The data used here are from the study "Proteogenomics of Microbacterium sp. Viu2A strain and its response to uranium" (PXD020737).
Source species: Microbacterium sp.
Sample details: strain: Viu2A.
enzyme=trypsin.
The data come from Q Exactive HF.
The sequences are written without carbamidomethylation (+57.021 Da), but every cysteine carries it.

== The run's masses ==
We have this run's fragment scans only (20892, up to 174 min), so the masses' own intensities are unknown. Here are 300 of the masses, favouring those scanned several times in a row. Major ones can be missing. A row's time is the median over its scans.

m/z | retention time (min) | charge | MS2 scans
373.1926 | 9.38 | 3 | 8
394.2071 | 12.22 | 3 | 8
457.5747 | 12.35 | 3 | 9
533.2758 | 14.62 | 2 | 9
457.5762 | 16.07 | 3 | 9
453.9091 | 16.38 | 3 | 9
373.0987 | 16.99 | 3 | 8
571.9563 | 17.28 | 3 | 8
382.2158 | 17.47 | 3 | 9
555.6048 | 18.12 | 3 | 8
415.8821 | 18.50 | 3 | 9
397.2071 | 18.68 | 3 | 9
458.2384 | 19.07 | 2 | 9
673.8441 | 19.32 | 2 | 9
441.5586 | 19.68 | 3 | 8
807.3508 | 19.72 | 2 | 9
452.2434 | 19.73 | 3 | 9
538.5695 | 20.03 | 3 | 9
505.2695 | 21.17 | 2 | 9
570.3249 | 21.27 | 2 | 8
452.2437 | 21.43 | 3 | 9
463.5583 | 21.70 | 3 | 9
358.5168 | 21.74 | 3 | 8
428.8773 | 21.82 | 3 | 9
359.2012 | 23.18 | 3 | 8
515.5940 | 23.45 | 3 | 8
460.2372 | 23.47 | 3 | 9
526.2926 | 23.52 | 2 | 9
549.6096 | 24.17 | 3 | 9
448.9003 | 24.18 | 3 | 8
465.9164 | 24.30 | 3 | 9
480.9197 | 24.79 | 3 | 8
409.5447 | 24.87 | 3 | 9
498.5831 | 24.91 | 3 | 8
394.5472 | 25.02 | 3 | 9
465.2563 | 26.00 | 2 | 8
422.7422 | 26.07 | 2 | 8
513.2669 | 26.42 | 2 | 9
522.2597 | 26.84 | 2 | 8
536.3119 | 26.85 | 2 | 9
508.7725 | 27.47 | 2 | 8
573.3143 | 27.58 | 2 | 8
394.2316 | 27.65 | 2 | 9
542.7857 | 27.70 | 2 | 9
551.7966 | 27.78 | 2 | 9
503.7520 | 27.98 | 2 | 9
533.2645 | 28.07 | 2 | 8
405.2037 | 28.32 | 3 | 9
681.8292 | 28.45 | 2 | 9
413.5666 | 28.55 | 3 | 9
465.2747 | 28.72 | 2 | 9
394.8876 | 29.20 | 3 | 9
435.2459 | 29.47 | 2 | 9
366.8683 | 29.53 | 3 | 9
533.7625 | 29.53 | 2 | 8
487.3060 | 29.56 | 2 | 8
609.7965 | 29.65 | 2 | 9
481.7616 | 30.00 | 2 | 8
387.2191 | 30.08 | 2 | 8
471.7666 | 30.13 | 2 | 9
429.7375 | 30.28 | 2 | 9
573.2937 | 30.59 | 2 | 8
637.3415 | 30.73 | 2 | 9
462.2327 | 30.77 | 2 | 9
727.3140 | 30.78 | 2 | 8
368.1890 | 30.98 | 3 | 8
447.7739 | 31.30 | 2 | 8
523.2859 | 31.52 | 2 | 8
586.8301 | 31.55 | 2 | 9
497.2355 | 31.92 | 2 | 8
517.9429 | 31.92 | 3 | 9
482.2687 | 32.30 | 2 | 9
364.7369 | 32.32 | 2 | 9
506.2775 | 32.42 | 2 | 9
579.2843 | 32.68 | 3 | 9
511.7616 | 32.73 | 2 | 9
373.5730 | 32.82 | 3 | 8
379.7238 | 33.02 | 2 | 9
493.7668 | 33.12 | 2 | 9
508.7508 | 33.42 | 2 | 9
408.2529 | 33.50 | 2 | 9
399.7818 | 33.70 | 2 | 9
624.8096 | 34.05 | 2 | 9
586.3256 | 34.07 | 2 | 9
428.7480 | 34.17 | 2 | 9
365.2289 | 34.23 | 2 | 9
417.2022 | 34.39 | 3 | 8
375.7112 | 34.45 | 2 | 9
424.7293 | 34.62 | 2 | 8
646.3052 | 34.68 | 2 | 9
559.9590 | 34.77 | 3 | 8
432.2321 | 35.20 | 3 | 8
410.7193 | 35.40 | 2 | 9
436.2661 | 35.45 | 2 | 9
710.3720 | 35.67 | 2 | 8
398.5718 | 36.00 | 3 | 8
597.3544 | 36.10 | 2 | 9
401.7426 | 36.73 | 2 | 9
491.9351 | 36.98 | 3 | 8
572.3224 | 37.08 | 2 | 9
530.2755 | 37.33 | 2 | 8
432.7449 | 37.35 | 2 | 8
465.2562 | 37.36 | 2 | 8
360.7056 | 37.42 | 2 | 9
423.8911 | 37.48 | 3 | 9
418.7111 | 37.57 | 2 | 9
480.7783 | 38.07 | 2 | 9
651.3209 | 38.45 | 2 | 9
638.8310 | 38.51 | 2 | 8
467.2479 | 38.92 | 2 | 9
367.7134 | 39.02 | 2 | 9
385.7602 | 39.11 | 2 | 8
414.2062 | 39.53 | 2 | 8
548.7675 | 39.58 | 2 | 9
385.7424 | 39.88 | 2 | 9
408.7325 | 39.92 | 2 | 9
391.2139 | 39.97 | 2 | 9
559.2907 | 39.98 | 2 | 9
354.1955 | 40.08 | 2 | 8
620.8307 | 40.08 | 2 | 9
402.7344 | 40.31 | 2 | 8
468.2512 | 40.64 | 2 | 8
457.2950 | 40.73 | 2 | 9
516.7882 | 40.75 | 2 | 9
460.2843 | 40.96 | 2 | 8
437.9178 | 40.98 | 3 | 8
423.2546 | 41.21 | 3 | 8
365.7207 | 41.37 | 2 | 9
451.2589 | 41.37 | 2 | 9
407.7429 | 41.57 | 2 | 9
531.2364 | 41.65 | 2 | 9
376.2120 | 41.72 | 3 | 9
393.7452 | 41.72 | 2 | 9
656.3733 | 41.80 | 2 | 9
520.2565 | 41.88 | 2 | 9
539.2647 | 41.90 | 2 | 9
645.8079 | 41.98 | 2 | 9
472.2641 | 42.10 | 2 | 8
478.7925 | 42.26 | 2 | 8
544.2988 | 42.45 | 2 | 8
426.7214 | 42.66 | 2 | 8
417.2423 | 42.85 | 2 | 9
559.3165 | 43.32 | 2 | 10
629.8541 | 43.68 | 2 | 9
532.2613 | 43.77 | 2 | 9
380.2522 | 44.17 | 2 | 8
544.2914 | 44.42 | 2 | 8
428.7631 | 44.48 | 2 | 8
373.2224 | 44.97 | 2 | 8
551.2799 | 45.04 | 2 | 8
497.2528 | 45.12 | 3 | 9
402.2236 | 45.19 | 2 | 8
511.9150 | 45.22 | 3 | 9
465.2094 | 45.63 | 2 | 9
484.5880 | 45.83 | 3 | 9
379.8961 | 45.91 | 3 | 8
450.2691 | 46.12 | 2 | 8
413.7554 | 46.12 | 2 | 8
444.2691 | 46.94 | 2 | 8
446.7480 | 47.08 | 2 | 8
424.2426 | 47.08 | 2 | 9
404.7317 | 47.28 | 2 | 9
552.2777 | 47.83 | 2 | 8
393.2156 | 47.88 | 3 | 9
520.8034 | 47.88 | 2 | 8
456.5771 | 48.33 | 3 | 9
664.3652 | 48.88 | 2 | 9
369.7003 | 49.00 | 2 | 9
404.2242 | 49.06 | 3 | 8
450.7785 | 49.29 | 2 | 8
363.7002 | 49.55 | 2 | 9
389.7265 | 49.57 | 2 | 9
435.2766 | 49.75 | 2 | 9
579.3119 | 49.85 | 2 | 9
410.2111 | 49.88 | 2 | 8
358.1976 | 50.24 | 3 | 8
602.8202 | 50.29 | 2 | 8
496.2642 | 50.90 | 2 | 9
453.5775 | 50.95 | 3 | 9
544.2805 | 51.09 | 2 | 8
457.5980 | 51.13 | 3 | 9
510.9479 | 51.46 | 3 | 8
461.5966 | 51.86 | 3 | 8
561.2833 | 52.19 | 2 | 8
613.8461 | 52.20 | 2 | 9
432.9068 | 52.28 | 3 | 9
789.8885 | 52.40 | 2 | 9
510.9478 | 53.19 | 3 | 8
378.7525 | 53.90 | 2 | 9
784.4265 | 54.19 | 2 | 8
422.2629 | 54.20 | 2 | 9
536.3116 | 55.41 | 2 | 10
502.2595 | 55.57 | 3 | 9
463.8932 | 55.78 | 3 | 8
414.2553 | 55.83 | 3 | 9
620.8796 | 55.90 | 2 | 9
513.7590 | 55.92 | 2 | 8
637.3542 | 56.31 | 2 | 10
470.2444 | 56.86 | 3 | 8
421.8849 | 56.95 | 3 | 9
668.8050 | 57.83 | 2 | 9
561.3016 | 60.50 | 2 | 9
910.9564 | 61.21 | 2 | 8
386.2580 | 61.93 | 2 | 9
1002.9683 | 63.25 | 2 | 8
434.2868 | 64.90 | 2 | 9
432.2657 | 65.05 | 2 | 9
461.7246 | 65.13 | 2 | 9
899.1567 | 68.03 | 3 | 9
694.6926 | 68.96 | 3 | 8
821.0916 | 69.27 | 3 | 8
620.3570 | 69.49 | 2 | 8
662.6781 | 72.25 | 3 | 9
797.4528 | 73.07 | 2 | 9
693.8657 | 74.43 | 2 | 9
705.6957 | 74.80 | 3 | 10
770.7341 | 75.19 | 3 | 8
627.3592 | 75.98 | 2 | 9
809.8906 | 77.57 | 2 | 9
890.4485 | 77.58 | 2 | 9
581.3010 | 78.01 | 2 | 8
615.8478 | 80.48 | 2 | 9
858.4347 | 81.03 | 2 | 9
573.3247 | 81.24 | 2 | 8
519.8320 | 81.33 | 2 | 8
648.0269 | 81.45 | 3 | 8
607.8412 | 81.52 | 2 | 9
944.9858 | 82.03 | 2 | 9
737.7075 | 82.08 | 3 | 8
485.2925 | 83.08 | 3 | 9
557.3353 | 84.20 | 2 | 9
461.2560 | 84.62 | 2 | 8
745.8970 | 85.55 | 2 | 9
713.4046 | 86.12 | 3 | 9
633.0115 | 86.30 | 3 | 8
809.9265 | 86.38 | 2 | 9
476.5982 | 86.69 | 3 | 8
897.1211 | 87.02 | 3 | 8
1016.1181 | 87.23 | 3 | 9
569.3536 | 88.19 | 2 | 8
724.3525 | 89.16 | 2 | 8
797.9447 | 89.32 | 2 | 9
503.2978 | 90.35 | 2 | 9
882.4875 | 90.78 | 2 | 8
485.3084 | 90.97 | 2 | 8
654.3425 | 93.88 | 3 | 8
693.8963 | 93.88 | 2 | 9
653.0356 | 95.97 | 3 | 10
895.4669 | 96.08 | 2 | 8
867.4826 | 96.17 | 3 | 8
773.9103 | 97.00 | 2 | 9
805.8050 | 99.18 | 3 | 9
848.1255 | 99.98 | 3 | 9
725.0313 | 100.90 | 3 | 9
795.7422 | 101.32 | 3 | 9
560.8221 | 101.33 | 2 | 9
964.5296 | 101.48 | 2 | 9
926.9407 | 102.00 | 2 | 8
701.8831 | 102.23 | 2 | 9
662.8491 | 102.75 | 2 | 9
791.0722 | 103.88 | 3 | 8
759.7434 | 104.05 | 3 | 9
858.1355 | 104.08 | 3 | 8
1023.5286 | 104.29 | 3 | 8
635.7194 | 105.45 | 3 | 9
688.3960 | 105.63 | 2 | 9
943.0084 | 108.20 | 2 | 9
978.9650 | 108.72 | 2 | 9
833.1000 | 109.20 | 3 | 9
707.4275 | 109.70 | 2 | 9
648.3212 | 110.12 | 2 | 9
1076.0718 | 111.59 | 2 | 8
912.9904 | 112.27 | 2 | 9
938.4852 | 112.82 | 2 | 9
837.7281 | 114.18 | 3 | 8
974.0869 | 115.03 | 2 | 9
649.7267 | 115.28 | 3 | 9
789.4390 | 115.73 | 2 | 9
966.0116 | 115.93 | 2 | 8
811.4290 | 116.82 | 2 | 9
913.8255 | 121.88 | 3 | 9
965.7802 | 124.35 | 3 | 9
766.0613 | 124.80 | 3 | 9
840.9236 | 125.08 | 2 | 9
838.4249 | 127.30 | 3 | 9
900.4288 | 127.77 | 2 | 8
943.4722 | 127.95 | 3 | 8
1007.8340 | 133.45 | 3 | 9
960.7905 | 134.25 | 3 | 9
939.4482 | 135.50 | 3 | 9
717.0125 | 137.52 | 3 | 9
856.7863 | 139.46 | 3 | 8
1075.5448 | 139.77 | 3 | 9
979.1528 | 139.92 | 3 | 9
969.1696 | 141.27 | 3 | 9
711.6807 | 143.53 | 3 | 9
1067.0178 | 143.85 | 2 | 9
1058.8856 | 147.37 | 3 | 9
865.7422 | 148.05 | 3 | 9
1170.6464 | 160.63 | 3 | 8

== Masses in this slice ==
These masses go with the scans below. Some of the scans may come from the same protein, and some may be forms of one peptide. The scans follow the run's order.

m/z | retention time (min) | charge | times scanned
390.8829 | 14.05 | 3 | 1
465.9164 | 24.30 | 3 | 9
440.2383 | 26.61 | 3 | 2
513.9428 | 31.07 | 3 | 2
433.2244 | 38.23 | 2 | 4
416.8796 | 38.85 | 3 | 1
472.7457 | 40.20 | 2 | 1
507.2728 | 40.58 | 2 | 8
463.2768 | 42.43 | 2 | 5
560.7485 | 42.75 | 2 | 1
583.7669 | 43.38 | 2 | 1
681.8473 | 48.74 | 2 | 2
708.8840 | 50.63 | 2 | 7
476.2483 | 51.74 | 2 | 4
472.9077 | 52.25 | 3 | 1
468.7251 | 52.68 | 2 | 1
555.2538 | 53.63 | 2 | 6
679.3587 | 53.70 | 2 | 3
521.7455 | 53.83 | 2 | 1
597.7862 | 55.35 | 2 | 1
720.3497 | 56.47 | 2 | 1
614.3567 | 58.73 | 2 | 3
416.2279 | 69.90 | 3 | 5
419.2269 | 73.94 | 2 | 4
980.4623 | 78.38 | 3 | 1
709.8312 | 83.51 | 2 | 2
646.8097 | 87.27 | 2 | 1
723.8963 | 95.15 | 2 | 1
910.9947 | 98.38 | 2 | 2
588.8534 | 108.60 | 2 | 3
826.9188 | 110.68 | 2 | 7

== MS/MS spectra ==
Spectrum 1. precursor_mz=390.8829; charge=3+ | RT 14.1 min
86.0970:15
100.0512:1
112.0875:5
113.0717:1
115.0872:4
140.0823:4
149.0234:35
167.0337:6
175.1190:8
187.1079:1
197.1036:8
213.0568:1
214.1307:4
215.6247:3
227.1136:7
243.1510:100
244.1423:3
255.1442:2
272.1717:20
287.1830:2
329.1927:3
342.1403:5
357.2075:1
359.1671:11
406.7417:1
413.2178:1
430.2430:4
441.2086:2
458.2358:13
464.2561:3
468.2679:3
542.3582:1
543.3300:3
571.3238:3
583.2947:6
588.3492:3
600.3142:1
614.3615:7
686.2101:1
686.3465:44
Interpretation: SRDVIDGRPR
Reliability: 99%
Explained peaks: 86.0970 -> Imm-L/I, 112.0875 -> Imm-R-NH3, 175.1190 -> y1, 214.1307 -> int. GR, 227.1136 -> b2-NH3, 243.1510 -> y4(2+), 244.1423 -> b2, 255.1442 -> y2-NH3, 272.1717 -> y2, 342.1403 -> b3-NH3, 357.2075 -> y6(2+), 359.1671 -> b3, 406.7417 -> y7(2+), 430.2430 -> a4, 441.2086 -> b4-NH3, 458.2358 -> b4, 464.2561 -> y8(2+), 468.2679 -> y4-NH3, 571.3238 -> b5, 583.2947 -> y5-NH3, 600.3142 -> y5, 686.3465 -> b6

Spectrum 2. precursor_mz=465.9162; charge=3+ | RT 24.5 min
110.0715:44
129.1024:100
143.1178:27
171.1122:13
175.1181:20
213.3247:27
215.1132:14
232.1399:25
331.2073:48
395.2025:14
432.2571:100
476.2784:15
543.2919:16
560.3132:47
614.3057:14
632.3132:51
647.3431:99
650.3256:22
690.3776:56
Interpretation: LGHSGPTVSQTVGR
Reliability: 99%
Explained peaks: 110.0715 -> Imm-H, 143.1178 -> a2, 171.1122 -> b2, 175.1181 -> y1, 215.1132 -> y2-NH3, 232.1399 -> y2, 331.2073 -> y3, 395.2025 -> b4, 432.2571 -> y4, 543.2919 -> y5-NH3, 560.3132 -> y5, 632.3132 -> b7-H2O, 647.3431 -> y6, 650.3256 -> b7

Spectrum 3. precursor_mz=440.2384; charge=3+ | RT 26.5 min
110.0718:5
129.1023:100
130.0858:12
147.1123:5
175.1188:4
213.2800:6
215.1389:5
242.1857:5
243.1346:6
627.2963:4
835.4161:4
Interpretation: KKVDNWAMQAK
Reliability: 60%
Explained peaks: 129.1023 -> b2(2+), 130.0858 -> y1-NH3, 147.1123 -> y1

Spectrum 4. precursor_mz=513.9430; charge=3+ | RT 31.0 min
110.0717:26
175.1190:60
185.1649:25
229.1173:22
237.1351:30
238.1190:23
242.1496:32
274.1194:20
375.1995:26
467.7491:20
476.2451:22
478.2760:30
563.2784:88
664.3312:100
Interpretation: LQVHPTTVTSTAER
Reliability: 99%
Explained peaks: 110.0717 -> Imm-H, 175.1190 -> y1, 237.1351 -> int. VH, 242.1496 -> b2, 375.1995 -> y3, 476.2451 -> y4, 478.2760 -> b4, 563.2784 -> y5, 664.3312 -> y6

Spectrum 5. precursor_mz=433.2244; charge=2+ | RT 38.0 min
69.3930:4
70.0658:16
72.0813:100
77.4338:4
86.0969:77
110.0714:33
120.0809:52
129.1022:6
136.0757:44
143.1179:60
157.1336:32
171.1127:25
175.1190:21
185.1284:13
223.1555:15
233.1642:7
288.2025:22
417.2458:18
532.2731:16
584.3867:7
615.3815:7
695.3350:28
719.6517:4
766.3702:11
Interpretation: VAYDELR
Reliability: 99%
Explained peaks: 72.0813 -> Imm-V, 86.0969 -> Imm-L/I, 136.0757 -> Imm-Y, 143.1179 -> a2, 171.1127 -> b2, 175.1190 -> y1, 288.2025 -> y2, 417.2458 -> y3, 532.2731 -> y4, 695.3350 -> y5, 766.3702 -> y6

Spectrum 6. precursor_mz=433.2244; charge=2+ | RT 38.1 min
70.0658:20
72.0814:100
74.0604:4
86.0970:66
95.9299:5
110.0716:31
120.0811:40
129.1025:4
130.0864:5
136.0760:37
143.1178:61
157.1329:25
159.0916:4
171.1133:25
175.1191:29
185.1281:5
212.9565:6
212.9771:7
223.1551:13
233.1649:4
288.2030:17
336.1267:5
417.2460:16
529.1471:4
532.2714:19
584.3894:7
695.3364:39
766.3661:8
Same precursor as scan 5 and at about the same time. Shared peaks include that scan's b2, y1, y2, y3, y4, y5 and y6.
Interpretation: VAYDELR
Reliability: 99%
Explained peaks: 72.0814 -> Imm-V, 86.0970 -> Imm-L/I, 136.0760 -> Imm-Y, 143.1178 -> a2, 171.1133 -> b2, 175.1191 -> y1, 288.2030 -> y2, 417.2460 -> y3, 532.2714 -> y4, 695.3364 -> y5, 766.3661 -> y6

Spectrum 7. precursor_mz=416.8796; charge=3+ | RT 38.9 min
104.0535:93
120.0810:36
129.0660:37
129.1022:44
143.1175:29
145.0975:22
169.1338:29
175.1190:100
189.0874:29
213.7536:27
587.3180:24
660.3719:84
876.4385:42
Interpretation: AGLMSEEDLKR
Reliability: 90%
Explained peaks: 104.0535 -> Imm-M, 129.0660 -> b2, 175.1190 -> y1, 660.3719 -> y5, 876.4385 -> y7

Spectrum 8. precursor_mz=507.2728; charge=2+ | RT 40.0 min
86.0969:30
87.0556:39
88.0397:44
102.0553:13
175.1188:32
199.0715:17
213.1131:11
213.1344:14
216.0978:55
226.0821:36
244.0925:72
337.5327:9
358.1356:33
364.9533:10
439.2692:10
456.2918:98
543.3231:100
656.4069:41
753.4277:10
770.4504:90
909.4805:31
Interpretation: NENLSPLAR
Reliability: 99%
Explained peaks: 86.0969 -> Imm-L/I, 87.0556 -> a1, 102.0553 -> Imm-E, 175.1188 -> y1, 216.0978 -> a2, 226.0821 -> b2-H2O, 244.0925 -> b2, 358.1356 -> b3, 439.2692 -> y4-NH3, 456.2918 -> y4, 543.3231 -> y5, 656.4069 -> y6, 753.4277 -> y7-NH3, 770.4504 -> y7

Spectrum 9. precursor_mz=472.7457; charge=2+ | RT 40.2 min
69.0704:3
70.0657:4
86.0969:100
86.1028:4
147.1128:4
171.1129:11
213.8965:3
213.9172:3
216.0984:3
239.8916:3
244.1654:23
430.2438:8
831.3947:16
Interpretation: IGNTEWPK
Reliability: 99%
Explained peaks: 70.0657 -> Imm-P, 86.0969 -> Imm-L/I, 147.1128 -> y1, 171.1129 -> b2, 216.0984 -> int. NT, 244.1654 -> y2, 430.2438 -> y3, 831.3947 -> y7

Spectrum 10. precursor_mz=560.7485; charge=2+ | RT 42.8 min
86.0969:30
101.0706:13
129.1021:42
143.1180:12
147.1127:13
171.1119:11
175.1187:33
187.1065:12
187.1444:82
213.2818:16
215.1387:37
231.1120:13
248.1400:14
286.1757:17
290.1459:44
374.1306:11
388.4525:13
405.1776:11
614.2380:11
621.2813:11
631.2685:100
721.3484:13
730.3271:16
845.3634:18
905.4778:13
Interpretation: QFDVPEDDR
Reliability: 99%
Explained peaks: 101.0706 -> a1, 175.1187 -> y1, 248.1400 -> a2, 290.1459 -> y2, 374.1306 -> b3-NH3, 614.2380 -> y5-NH3, 631.2685 -> y5, 845.3634 -> y7

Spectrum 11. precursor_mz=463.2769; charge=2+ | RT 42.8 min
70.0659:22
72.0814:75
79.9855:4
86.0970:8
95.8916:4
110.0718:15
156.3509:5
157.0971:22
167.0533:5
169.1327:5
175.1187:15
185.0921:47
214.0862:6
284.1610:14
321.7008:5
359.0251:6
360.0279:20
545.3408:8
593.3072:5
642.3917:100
Interpretation: SPVPGTLVR
Reliability: 99%
Explained peaks: 70.0659 -> Imm-P, 72.0814 -> Imm-V, 86.0970 -> Imm-L/I, 157.0971 -> a2, 175.1187 -> y1, 185.0921 -> b2, 284.1610 -> b3, 321.7008 -> y6(2+), 545.3408 -> y5, 642.3917 -> y6

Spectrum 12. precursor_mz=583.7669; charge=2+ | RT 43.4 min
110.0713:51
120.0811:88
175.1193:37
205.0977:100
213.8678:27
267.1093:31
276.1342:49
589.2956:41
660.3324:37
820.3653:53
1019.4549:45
Interpretation: FGAACAGELDR
Reliability: 99%
Explained peaks: 120.0811 -> Imm-F, 175.1193 -> y1, 205.0977 -> b2, 276.1342 -> b3, 589.2956 -> y5, 660.3324 -> y6, 820.3653 -> y7, 1019.4549 -> y10

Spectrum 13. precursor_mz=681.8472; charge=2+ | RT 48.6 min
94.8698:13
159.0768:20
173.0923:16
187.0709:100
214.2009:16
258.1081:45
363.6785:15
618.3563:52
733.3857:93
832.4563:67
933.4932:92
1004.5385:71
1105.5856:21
Interpretation: GEATATVDATLASR
Reliability: 99%
Explained peaks: 159.0768 -> a2, 173.0923 -> int. AT, 187.0709 -> b2, 258.1081 -> b3, 618.3563 -> y6, 733.3857 -> y7, 832.4563 -> y8, 933.4932 -> y9, 1004.5385 -> y10, 1105.5856 -> y11

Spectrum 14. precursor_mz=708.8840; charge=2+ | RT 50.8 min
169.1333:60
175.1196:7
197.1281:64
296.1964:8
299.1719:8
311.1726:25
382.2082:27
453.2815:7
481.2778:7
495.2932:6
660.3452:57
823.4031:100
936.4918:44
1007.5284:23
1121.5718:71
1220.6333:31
Interpretation: VPVNALYGAQTQR
Reliability: 99%
Explained peaks: 169.1333 -> a2, 175.1196 -> y1, 197.1281 -> b2, 296.1964 -> b3, 299.1719 -> int. NAL, 311.1726 -> int. PVN, 382.2082 -> int. PVNA, 453.2815 -> a5, 481.2778 -> b5, 495.2932 -> int. PVNAL, 660.3452 -> y6, 823.4031 -> y7, 936.4918 -> y8, 1007.5284 -> y9, 1121.5718 -> y10, 1220.6333 -> y11

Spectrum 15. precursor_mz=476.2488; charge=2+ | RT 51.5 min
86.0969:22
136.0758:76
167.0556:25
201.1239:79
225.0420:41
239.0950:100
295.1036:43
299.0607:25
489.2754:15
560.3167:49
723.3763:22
Interpretation: DLYALNSR
Reliability: 90%
Explained peaks: 86.0969 -> Imm-L/I, 136.0758 -> Imm-Y, 201.1239 -> a2, 489.2754 -> y4, 560.3167 -> y5, 723.3763 -> y6

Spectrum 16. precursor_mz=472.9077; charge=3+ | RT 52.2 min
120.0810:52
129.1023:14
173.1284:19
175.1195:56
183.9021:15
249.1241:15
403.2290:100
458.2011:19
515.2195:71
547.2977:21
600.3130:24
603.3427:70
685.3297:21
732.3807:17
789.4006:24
Interpretation: GREDGIGESLIDR
Reliability: 99%
Explained peaks: 175.1195 -> y1, 403.2290 -> y3, 458.2011 -> b4, 515.2195 -> b5, 603.3427 -> y5, 685.3297 -> b7, 732.3807 -> y6, 789.4006 -> y7

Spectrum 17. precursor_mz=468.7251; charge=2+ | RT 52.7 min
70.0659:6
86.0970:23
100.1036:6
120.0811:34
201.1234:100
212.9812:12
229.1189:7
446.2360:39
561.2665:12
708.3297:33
Interpretation: DIFDSSPR
Reliability: 90%
Explained peaks: 70.0659 -> Imm-P, 86.0970 -> Imm-L/I, 120.0811 -> Imm-F, 201.1234 -> a2, 229.1189 -> b2, 446.2360 -> y4, 561.2665 -> y5, 708.3297 -> y6

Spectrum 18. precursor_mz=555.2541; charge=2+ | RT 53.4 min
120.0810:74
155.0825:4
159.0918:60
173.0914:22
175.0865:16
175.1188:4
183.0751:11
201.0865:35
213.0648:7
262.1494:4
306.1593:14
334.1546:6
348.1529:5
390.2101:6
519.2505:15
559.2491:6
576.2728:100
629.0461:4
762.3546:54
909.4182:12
Interpretation: EAFWGEQSR
Reliability: 99%
Explained peaks: 120.0810 -> Imm-F, 159.0918 -> Imm-W, 173.0914 -> a2, 175.1188 -> y1, 183.0751 -> b2-H2O, 201.0865 -> b2, 262.1494 -> y2, 306.1593 -> int. FW-CO, 334.1546 -> int. FW, 348.1529 -> b3, 390.2101 -> y3, 519.2505 -> y4, 559.2491 -> y5-NH3, 576.2728 -> y5, 762.3546 -> y6, 909.4182 -> y7

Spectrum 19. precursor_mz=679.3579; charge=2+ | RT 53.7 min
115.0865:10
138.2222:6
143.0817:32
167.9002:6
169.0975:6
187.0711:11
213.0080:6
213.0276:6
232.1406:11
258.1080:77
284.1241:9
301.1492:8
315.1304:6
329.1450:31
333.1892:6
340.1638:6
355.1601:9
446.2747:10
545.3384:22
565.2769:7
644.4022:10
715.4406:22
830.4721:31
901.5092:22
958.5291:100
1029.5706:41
Interpretation: AADAAGADAVVLTGR
Reliability: 99%
Explained peaks: 115.0865 -> a2, 143.0817 -> b2, 187.0711 -> int. AD, 232.1406 -> y2, 258.1080 -> b3, 301.1492 -> a4, 315.1304 -> int. DAAG, 329.1450 -> b4, 333.1892 -> y3, 446.2747 -> y4, 545.3384 -> y5, 644.4022 -> y6, 715.4406 -> y7, 830.4721 -> y8, 901.5092 -> y9, 958.5291 -> y10, 1029.5706 -> y11

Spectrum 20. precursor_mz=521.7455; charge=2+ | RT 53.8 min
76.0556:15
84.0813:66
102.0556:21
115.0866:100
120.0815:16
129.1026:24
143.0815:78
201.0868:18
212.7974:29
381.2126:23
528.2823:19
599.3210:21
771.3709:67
Interpretation: AAEGDAFSFK
Reliability: 99%
Explained peaks: 84.0813 -> Imm-K-NH3, 102.0556 -> Imm-E, 115.0866 -> a2, 120.0815 -> Imm-F, 129.1026 -> y1-H2O, 143.0815 -> b2, 201.0868 -> int. AE, 381.2126 -> y3, 528.2823 -> y4, 599.3210 -> y5, 771.3709 -> y7

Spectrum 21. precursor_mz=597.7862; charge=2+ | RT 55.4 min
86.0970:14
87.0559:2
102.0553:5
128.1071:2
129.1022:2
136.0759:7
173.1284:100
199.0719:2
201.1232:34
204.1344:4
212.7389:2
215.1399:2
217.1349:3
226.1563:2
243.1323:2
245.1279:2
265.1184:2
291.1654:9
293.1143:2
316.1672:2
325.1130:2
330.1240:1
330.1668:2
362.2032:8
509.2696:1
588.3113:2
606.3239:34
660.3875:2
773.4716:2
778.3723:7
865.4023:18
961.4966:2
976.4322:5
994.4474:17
Interpretation: SLESGDPFASGK
Reliability: 99%
Explained peaks: 86.0970 -> Imm-L/I, 102.0553 -> Imm-E, 129.1022 -> y1-H2O, 173.1284 -> a2, 201.1232 -> b2, 204.1344 -> y2, 215.1399 -> int. LE-CO, 217.1349 -> int. PF-CO, 243.1323 -> int. LE, 245.1279 -> int. PF, 291.1654 -> y3, 316.1672 -> int. PFA, 330.1668 -> b3, 362.2032 -> y4, 509.2696 -> y5, 588.3113 -> y6-H2O, 606.3239 -> y6, 778.3723 -> y8, 865.4023 -> y9, 976.4322 -> y10-H2O, 994.4474 -> y10

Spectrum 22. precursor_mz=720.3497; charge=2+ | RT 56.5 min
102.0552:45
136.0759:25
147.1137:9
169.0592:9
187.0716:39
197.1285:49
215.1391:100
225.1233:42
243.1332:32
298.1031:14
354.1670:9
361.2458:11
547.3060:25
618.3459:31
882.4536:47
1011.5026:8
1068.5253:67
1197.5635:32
Interpretation: ELEGEYTAADTLK
Reliability: 99%
Explained peaks: 102.0552 -> a1, 136.0759 -> Imm-Y, 147.1137 -> y1, 169.0592 -> int. EG-H2O, 187.0716 -> int. EG, 215.1391 -> a2, 225.1233 -> b2-H2O, 243.1332 -> b2, 354.1670 -> b3-H2O, 361.2458 -> y3, 547.3060 -> y5, 618.3459 -> y6, 882.4536 -> y8, 1011.5026 -> y9, 1068.5253 -> y10, 1197.5635 -> y11

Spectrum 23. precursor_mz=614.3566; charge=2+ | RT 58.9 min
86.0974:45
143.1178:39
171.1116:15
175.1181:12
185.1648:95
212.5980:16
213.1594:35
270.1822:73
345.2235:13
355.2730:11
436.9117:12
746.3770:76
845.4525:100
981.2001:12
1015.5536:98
Interpretation: LVGIVSQADVAR
Reliability: 99%
Explained peaks: 86.0974 -> Imm-L/I, 143.1178 -> int. GI-CO, 171.1116 -> int. GI, 175.1181 -> y1, 185.1648 -> a2, 213.1594 -> b2, 270.1822 -> b3, 345.2235 -> y3, 746.3770 -> y7, 845.4525 -> y8, 1015.5536 -> y10

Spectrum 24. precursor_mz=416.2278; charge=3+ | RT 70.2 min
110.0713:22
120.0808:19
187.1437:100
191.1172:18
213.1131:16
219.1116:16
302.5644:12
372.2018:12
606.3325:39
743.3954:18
Interpretation: TLAFAHGFNIR
Reliability: 60%
Explained peaks: 110.0713 -> Imm-H, 120.0808 -> Imm-F, 187.1437 -> a2, 191.1172 -> int. AF-CO, 219.1116 -> int. AF, 372.2018 -> y6(2+), 606.3325 -> y5, 743.3954 -> y6

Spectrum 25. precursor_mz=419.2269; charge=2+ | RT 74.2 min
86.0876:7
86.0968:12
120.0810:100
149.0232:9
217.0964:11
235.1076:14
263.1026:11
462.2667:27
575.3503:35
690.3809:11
Interpretation: FDLSSLR
Reliability: 98%
Explained peaks: 86.0968 -> Imm-L/I, 120.0810 -> Imm-F, 235.1076 -> a2, 263.1026 -> b2, 462.2667 -> y4, 575.3503 -> y5, 690.3809 -> y6

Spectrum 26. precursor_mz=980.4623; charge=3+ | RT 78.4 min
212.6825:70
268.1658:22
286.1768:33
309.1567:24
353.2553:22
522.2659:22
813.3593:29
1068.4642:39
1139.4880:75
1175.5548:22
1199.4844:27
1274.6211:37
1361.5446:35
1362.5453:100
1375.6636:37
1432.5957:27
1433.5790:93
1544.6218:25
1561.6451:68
Interpretation: DHPGTFASPPPAVTPAASVASNDYADEVR
Reliability: 60%
Explained peaks: 268.1658 -> int. PAV, 813.3593 -> b8, 1068.4642 -> y9, 1139.4880 -> y10, 1175.5548 -> b12, 1274.6211 -> b13, 1375.6636 -> b14

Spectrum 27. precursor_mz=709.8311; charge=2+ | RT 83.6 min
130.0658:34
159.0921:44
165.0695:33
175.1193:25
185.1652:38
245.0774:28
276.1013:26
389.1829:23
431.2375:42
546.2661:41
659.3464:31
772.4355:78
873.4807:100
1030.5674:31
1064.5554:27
Interpretation: DEDWTLIDAGQR
Reliability: 99%
Explained peaks: 159.0921 -> Imm-W, 175.1193 -> y1, 245.0774 -> b2, 431.2375 -> y4, 546.2661 -> y5, 659.3464 -> y6, 772.4355 -> y7, 873.4807 -> y8

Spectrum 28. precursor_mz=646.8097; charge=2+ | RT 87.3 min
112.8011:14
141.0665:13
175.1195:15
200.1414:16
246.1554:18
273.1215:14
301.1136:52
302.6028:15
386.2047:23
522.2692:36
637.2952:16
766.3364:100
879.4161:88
Interpretation: ADNLIEDFEAR
Reliability: 99%
Explained peaks: 175.1195 -> y1, 246.1554 -> y2, 273.1215 -> a3, 301.1136 -> b3, 522.2692 -> y4, 637.2952 -> y5, 766.3364 -> y6, 879.4161 -> y7

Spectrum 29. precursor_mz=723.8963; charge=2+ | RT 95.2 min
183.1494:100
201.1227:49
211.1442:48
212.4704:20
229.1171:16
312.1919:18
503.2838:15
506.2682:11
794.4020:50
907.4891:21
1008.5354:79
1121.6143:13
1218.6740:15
Interpretation: DLPLTIYQIQDK
Reliability: 99%
Explained peaks: 183.1494 -> int. LP-CO, 201.1227 -> a2, 211.1442 -> int. LP, 229.1171 -> b2, 312.1919 -> int. PLT, 503.2838 -> y4, 794.4020 -> y6, 907.4891 -> y7, 1008.5354 -> y8, 1121.6143 -> y9, 1218.6740 -> y10

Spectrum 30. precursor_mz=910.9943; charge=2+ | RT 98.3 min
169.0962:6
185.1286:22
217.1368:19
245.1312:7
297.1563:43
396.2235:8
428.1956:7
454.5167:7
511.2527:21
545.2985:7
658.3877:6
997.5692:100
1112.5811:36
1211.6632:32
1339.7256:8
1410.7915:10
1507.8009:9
Interpretation: LAEPAQVDPELLEQLR
Reliability: 99%
Explained peaks: 169.0962 -> int. PA, 185.1286 -> b2, 297.1563 -> int. PAQ, 396.2235 -> int. PAQV, 511.2527 -> int. PAQVD, 545.2985 -> y4, 658.3877 -> y5, 997.5692 -> y8, 1112.5811 -> y9, 1211.6632 -> y10, 1339.7256 -> y11, 1507.8009 -> y13

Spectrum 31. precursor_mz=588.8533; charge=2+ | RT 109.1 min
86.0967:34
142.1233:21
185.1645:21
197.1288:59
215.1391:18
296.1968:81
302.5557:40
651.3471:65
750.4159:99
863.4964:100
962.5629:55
Interpretation: LTVLVSLFER
Reliability: 90%
Explained peaks: 86.0967 -> Imm-L/I, 197.1288 -> b2-H2O, 215.1391 -> b2, 296.1968 -> b3-H2O, 651.3471 -> y5, 750.4159 -> y6, 863.4964 -> y7, 962.5629 -> y8

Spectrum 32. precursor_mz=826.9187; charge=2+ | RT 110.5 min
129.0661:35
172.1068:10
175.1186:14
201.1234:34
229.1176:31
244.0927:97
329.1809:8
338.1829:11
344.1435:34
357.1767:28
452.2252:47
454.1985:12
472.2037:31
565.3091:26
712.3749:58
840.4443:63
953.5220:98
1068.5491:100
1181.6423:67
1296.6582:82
Interpretation: GADLDLDLQFINYR
Reliability: 99%
Explained peaks: 129.0661 -> b2, 175.1186 -> y1, 201.1234 -> int. DL-CO, 229.1176 -> int. DL, 244.0927 -> b3, 329.1809 -> a4, 338.1829 -> y2, 344.1435 -> int. DLD, 357.1767 -> b4, 452.2252 -> y3, 454.1985 -> b5-H2O, 472.2037 -> b5, 565.3091 -> y4, 712.3749 -> y5, 840.4443 -> y6, 953.5220 -> y7, 1068.5491 -> y8, 1181.6423 -> y9, 1296.6582 -> y10

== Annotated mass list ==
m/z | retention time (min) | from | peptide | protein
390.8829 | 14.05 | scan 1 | SRDVIDGRPR | rpsN
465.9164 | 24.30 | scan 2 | LGHSGPTVSQTVGR | DtxR family transcriptional regulator (A0A4Y4B1N6)
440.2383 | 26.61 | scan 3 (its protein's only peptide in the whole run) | KKVDNWAMQAK (uncertain) | Glycosyl transferase (A0A147EW69), if the peptide is right (rests on one peptide)
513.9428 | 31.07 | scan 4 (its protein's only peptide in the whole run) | LQVHPTTVTSTAER | MarR family transcriptional regulator (A0ACD4B4Q3) (rests on one peptide)
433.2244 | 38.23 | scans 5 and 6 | VAYDELR | DUF885 domain-containing protein (A0A4Y4B987)
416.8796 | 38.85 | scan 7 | AGLMSEEDLKR | ilvD
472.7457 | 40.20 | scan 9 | IGNTEWPK | aroC
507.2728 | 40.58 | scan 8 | NENLSPLAR | Glycine--tRNA ligase (A0ACD4B4R8)
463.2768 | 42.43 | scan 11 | SPVPGTLVR | biotin carboxylase (A0A4Y4B8A4)
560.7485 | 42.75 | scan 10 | QFDVPEDDR | Glycine--tRNA ligase (A0ACD4B4R8)
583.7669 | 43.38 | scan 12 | FGAACAGELDR | TrkA family potassium uptake protein (A0ACD4B7L0)
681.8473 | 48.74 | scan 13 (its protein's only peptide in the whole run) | GEATATVDATLASR | Phosphate-specific transport system accessory protein PhoU (A0A4Y4B596) (rests on one peptide)
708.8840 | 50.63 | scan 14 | VPVNALYGAQTQR | fumC
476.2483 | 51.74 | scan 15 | DLYALNSR | DUF885 domain-containing protein (A0A4Y4B987)
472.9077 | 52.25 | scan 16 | GREDGIGESLIDR | proA
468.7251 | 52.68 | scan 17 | DIFDSSPR | RNA methyltransferase (A0A4Y4B782)
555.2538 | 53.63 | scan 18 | EAFWGEQSR | acs
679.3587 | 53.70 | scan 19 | AADAAGADAVVLTGR | RNA methyltransferase (A0A4Y4B782)
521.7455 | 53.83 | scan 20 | AAEGDAFSFK | DUF885 domain-containing protein (A0A4Y4B987)
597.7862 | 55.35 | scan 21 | SLESGDPFASGK | YajQ family cyclic di-GMP-binding protein (A0ACD4B4C5)
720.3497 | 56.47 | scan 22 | ELEGEYTAADTLK | proS
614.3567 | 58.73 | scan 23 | LVGIVSQADVAR | CBS domain-containing protein (A0ACD4B471)
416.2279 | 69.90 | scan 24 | TLAFAHGFNIR (uncertain) | ilvC, if the peptide is right
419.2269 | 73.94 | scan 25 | FDLSSLR | acs
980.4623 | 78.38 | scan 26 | DHPGTFASPPPAVTPAASVASNDYADEVR (uncertain) | ABC transporter (A0A4Y4B4Q5), if the peptide is right
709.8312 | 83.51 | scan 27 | DEDWTLIDAGQR | mqo
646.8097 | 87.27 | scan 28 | ADNLIEDFEAR | Glycine--tRNA ligase (A0ACD4B4R8)
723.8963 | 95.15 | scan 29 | DLPLTIYQIQDK | proS
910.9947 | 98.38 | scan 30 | LAEPAQVDPELLEQLR | DtxR family transcriptional regulator (A0A4Y4B1N6)
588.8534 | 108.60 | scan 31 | LTVLVSLFER | nusG
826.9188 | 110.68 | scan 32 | GADLDLDLQFINYR | YajQ family cyclic di-GMP-binding protein (A0ACD4B4C5)

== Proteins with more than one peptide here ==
- Scans 2 and 30: 2 peptides of DtxR family transcriptional regulator (F6W70_04060, A0A4Y4B1N6, Microbacterium maritypicum). These scans cover residues 34-47 and 171-186 of its 233 residues.
- Scans 5, 6, 15 and 20: 3 peptides of DUF885 domain-containing protein (MLI01_18650, A0A4Y4B987, Microbacterium maritypicum). These scans cover residues 210-216, 236-243 and 525-534 of its 558 residues.
- Scans 8, 10 and 28: 3 peptides of Glycine--tRNA ligase (NMQ05_16380, A0ACD4B4R8, Microbacterium maritypicum). These scans cover residues 101-111, 251-259 and 376-384 of its 461 residues.
- Scans 17 and 19: 2 peptides of RNA methyltransferase (MLI01_11450, A0A4Y4B782, Microbacterium maritypicum). These scans cover residues 109-116 and 136-150 of its 272 residues.
- Scans 18 and 25: 2 peptides of Acetate--CoA ligase (acs, A0ACD4B3K6, Microbacterium maritypicum). These scans cover residues 40-48 and 381-387 of its 655 residues.
- Scans 21 and 32: 2 peptides of YajQ family cyclic di-GMP-binding protein (NMQ05_14680, A0ACD4B4C5, Microbacterium maritypicum). These scans cover residues 78-89 and 149-162 of its 162 residues.
- Scans 22 and 29: 2 peptides of Proline--tRNA ligase (proS, A0AAJ5SJN9, Microbacterium maritypicum). These scans cover residues 129-140 and 274-286 of its 585 residues.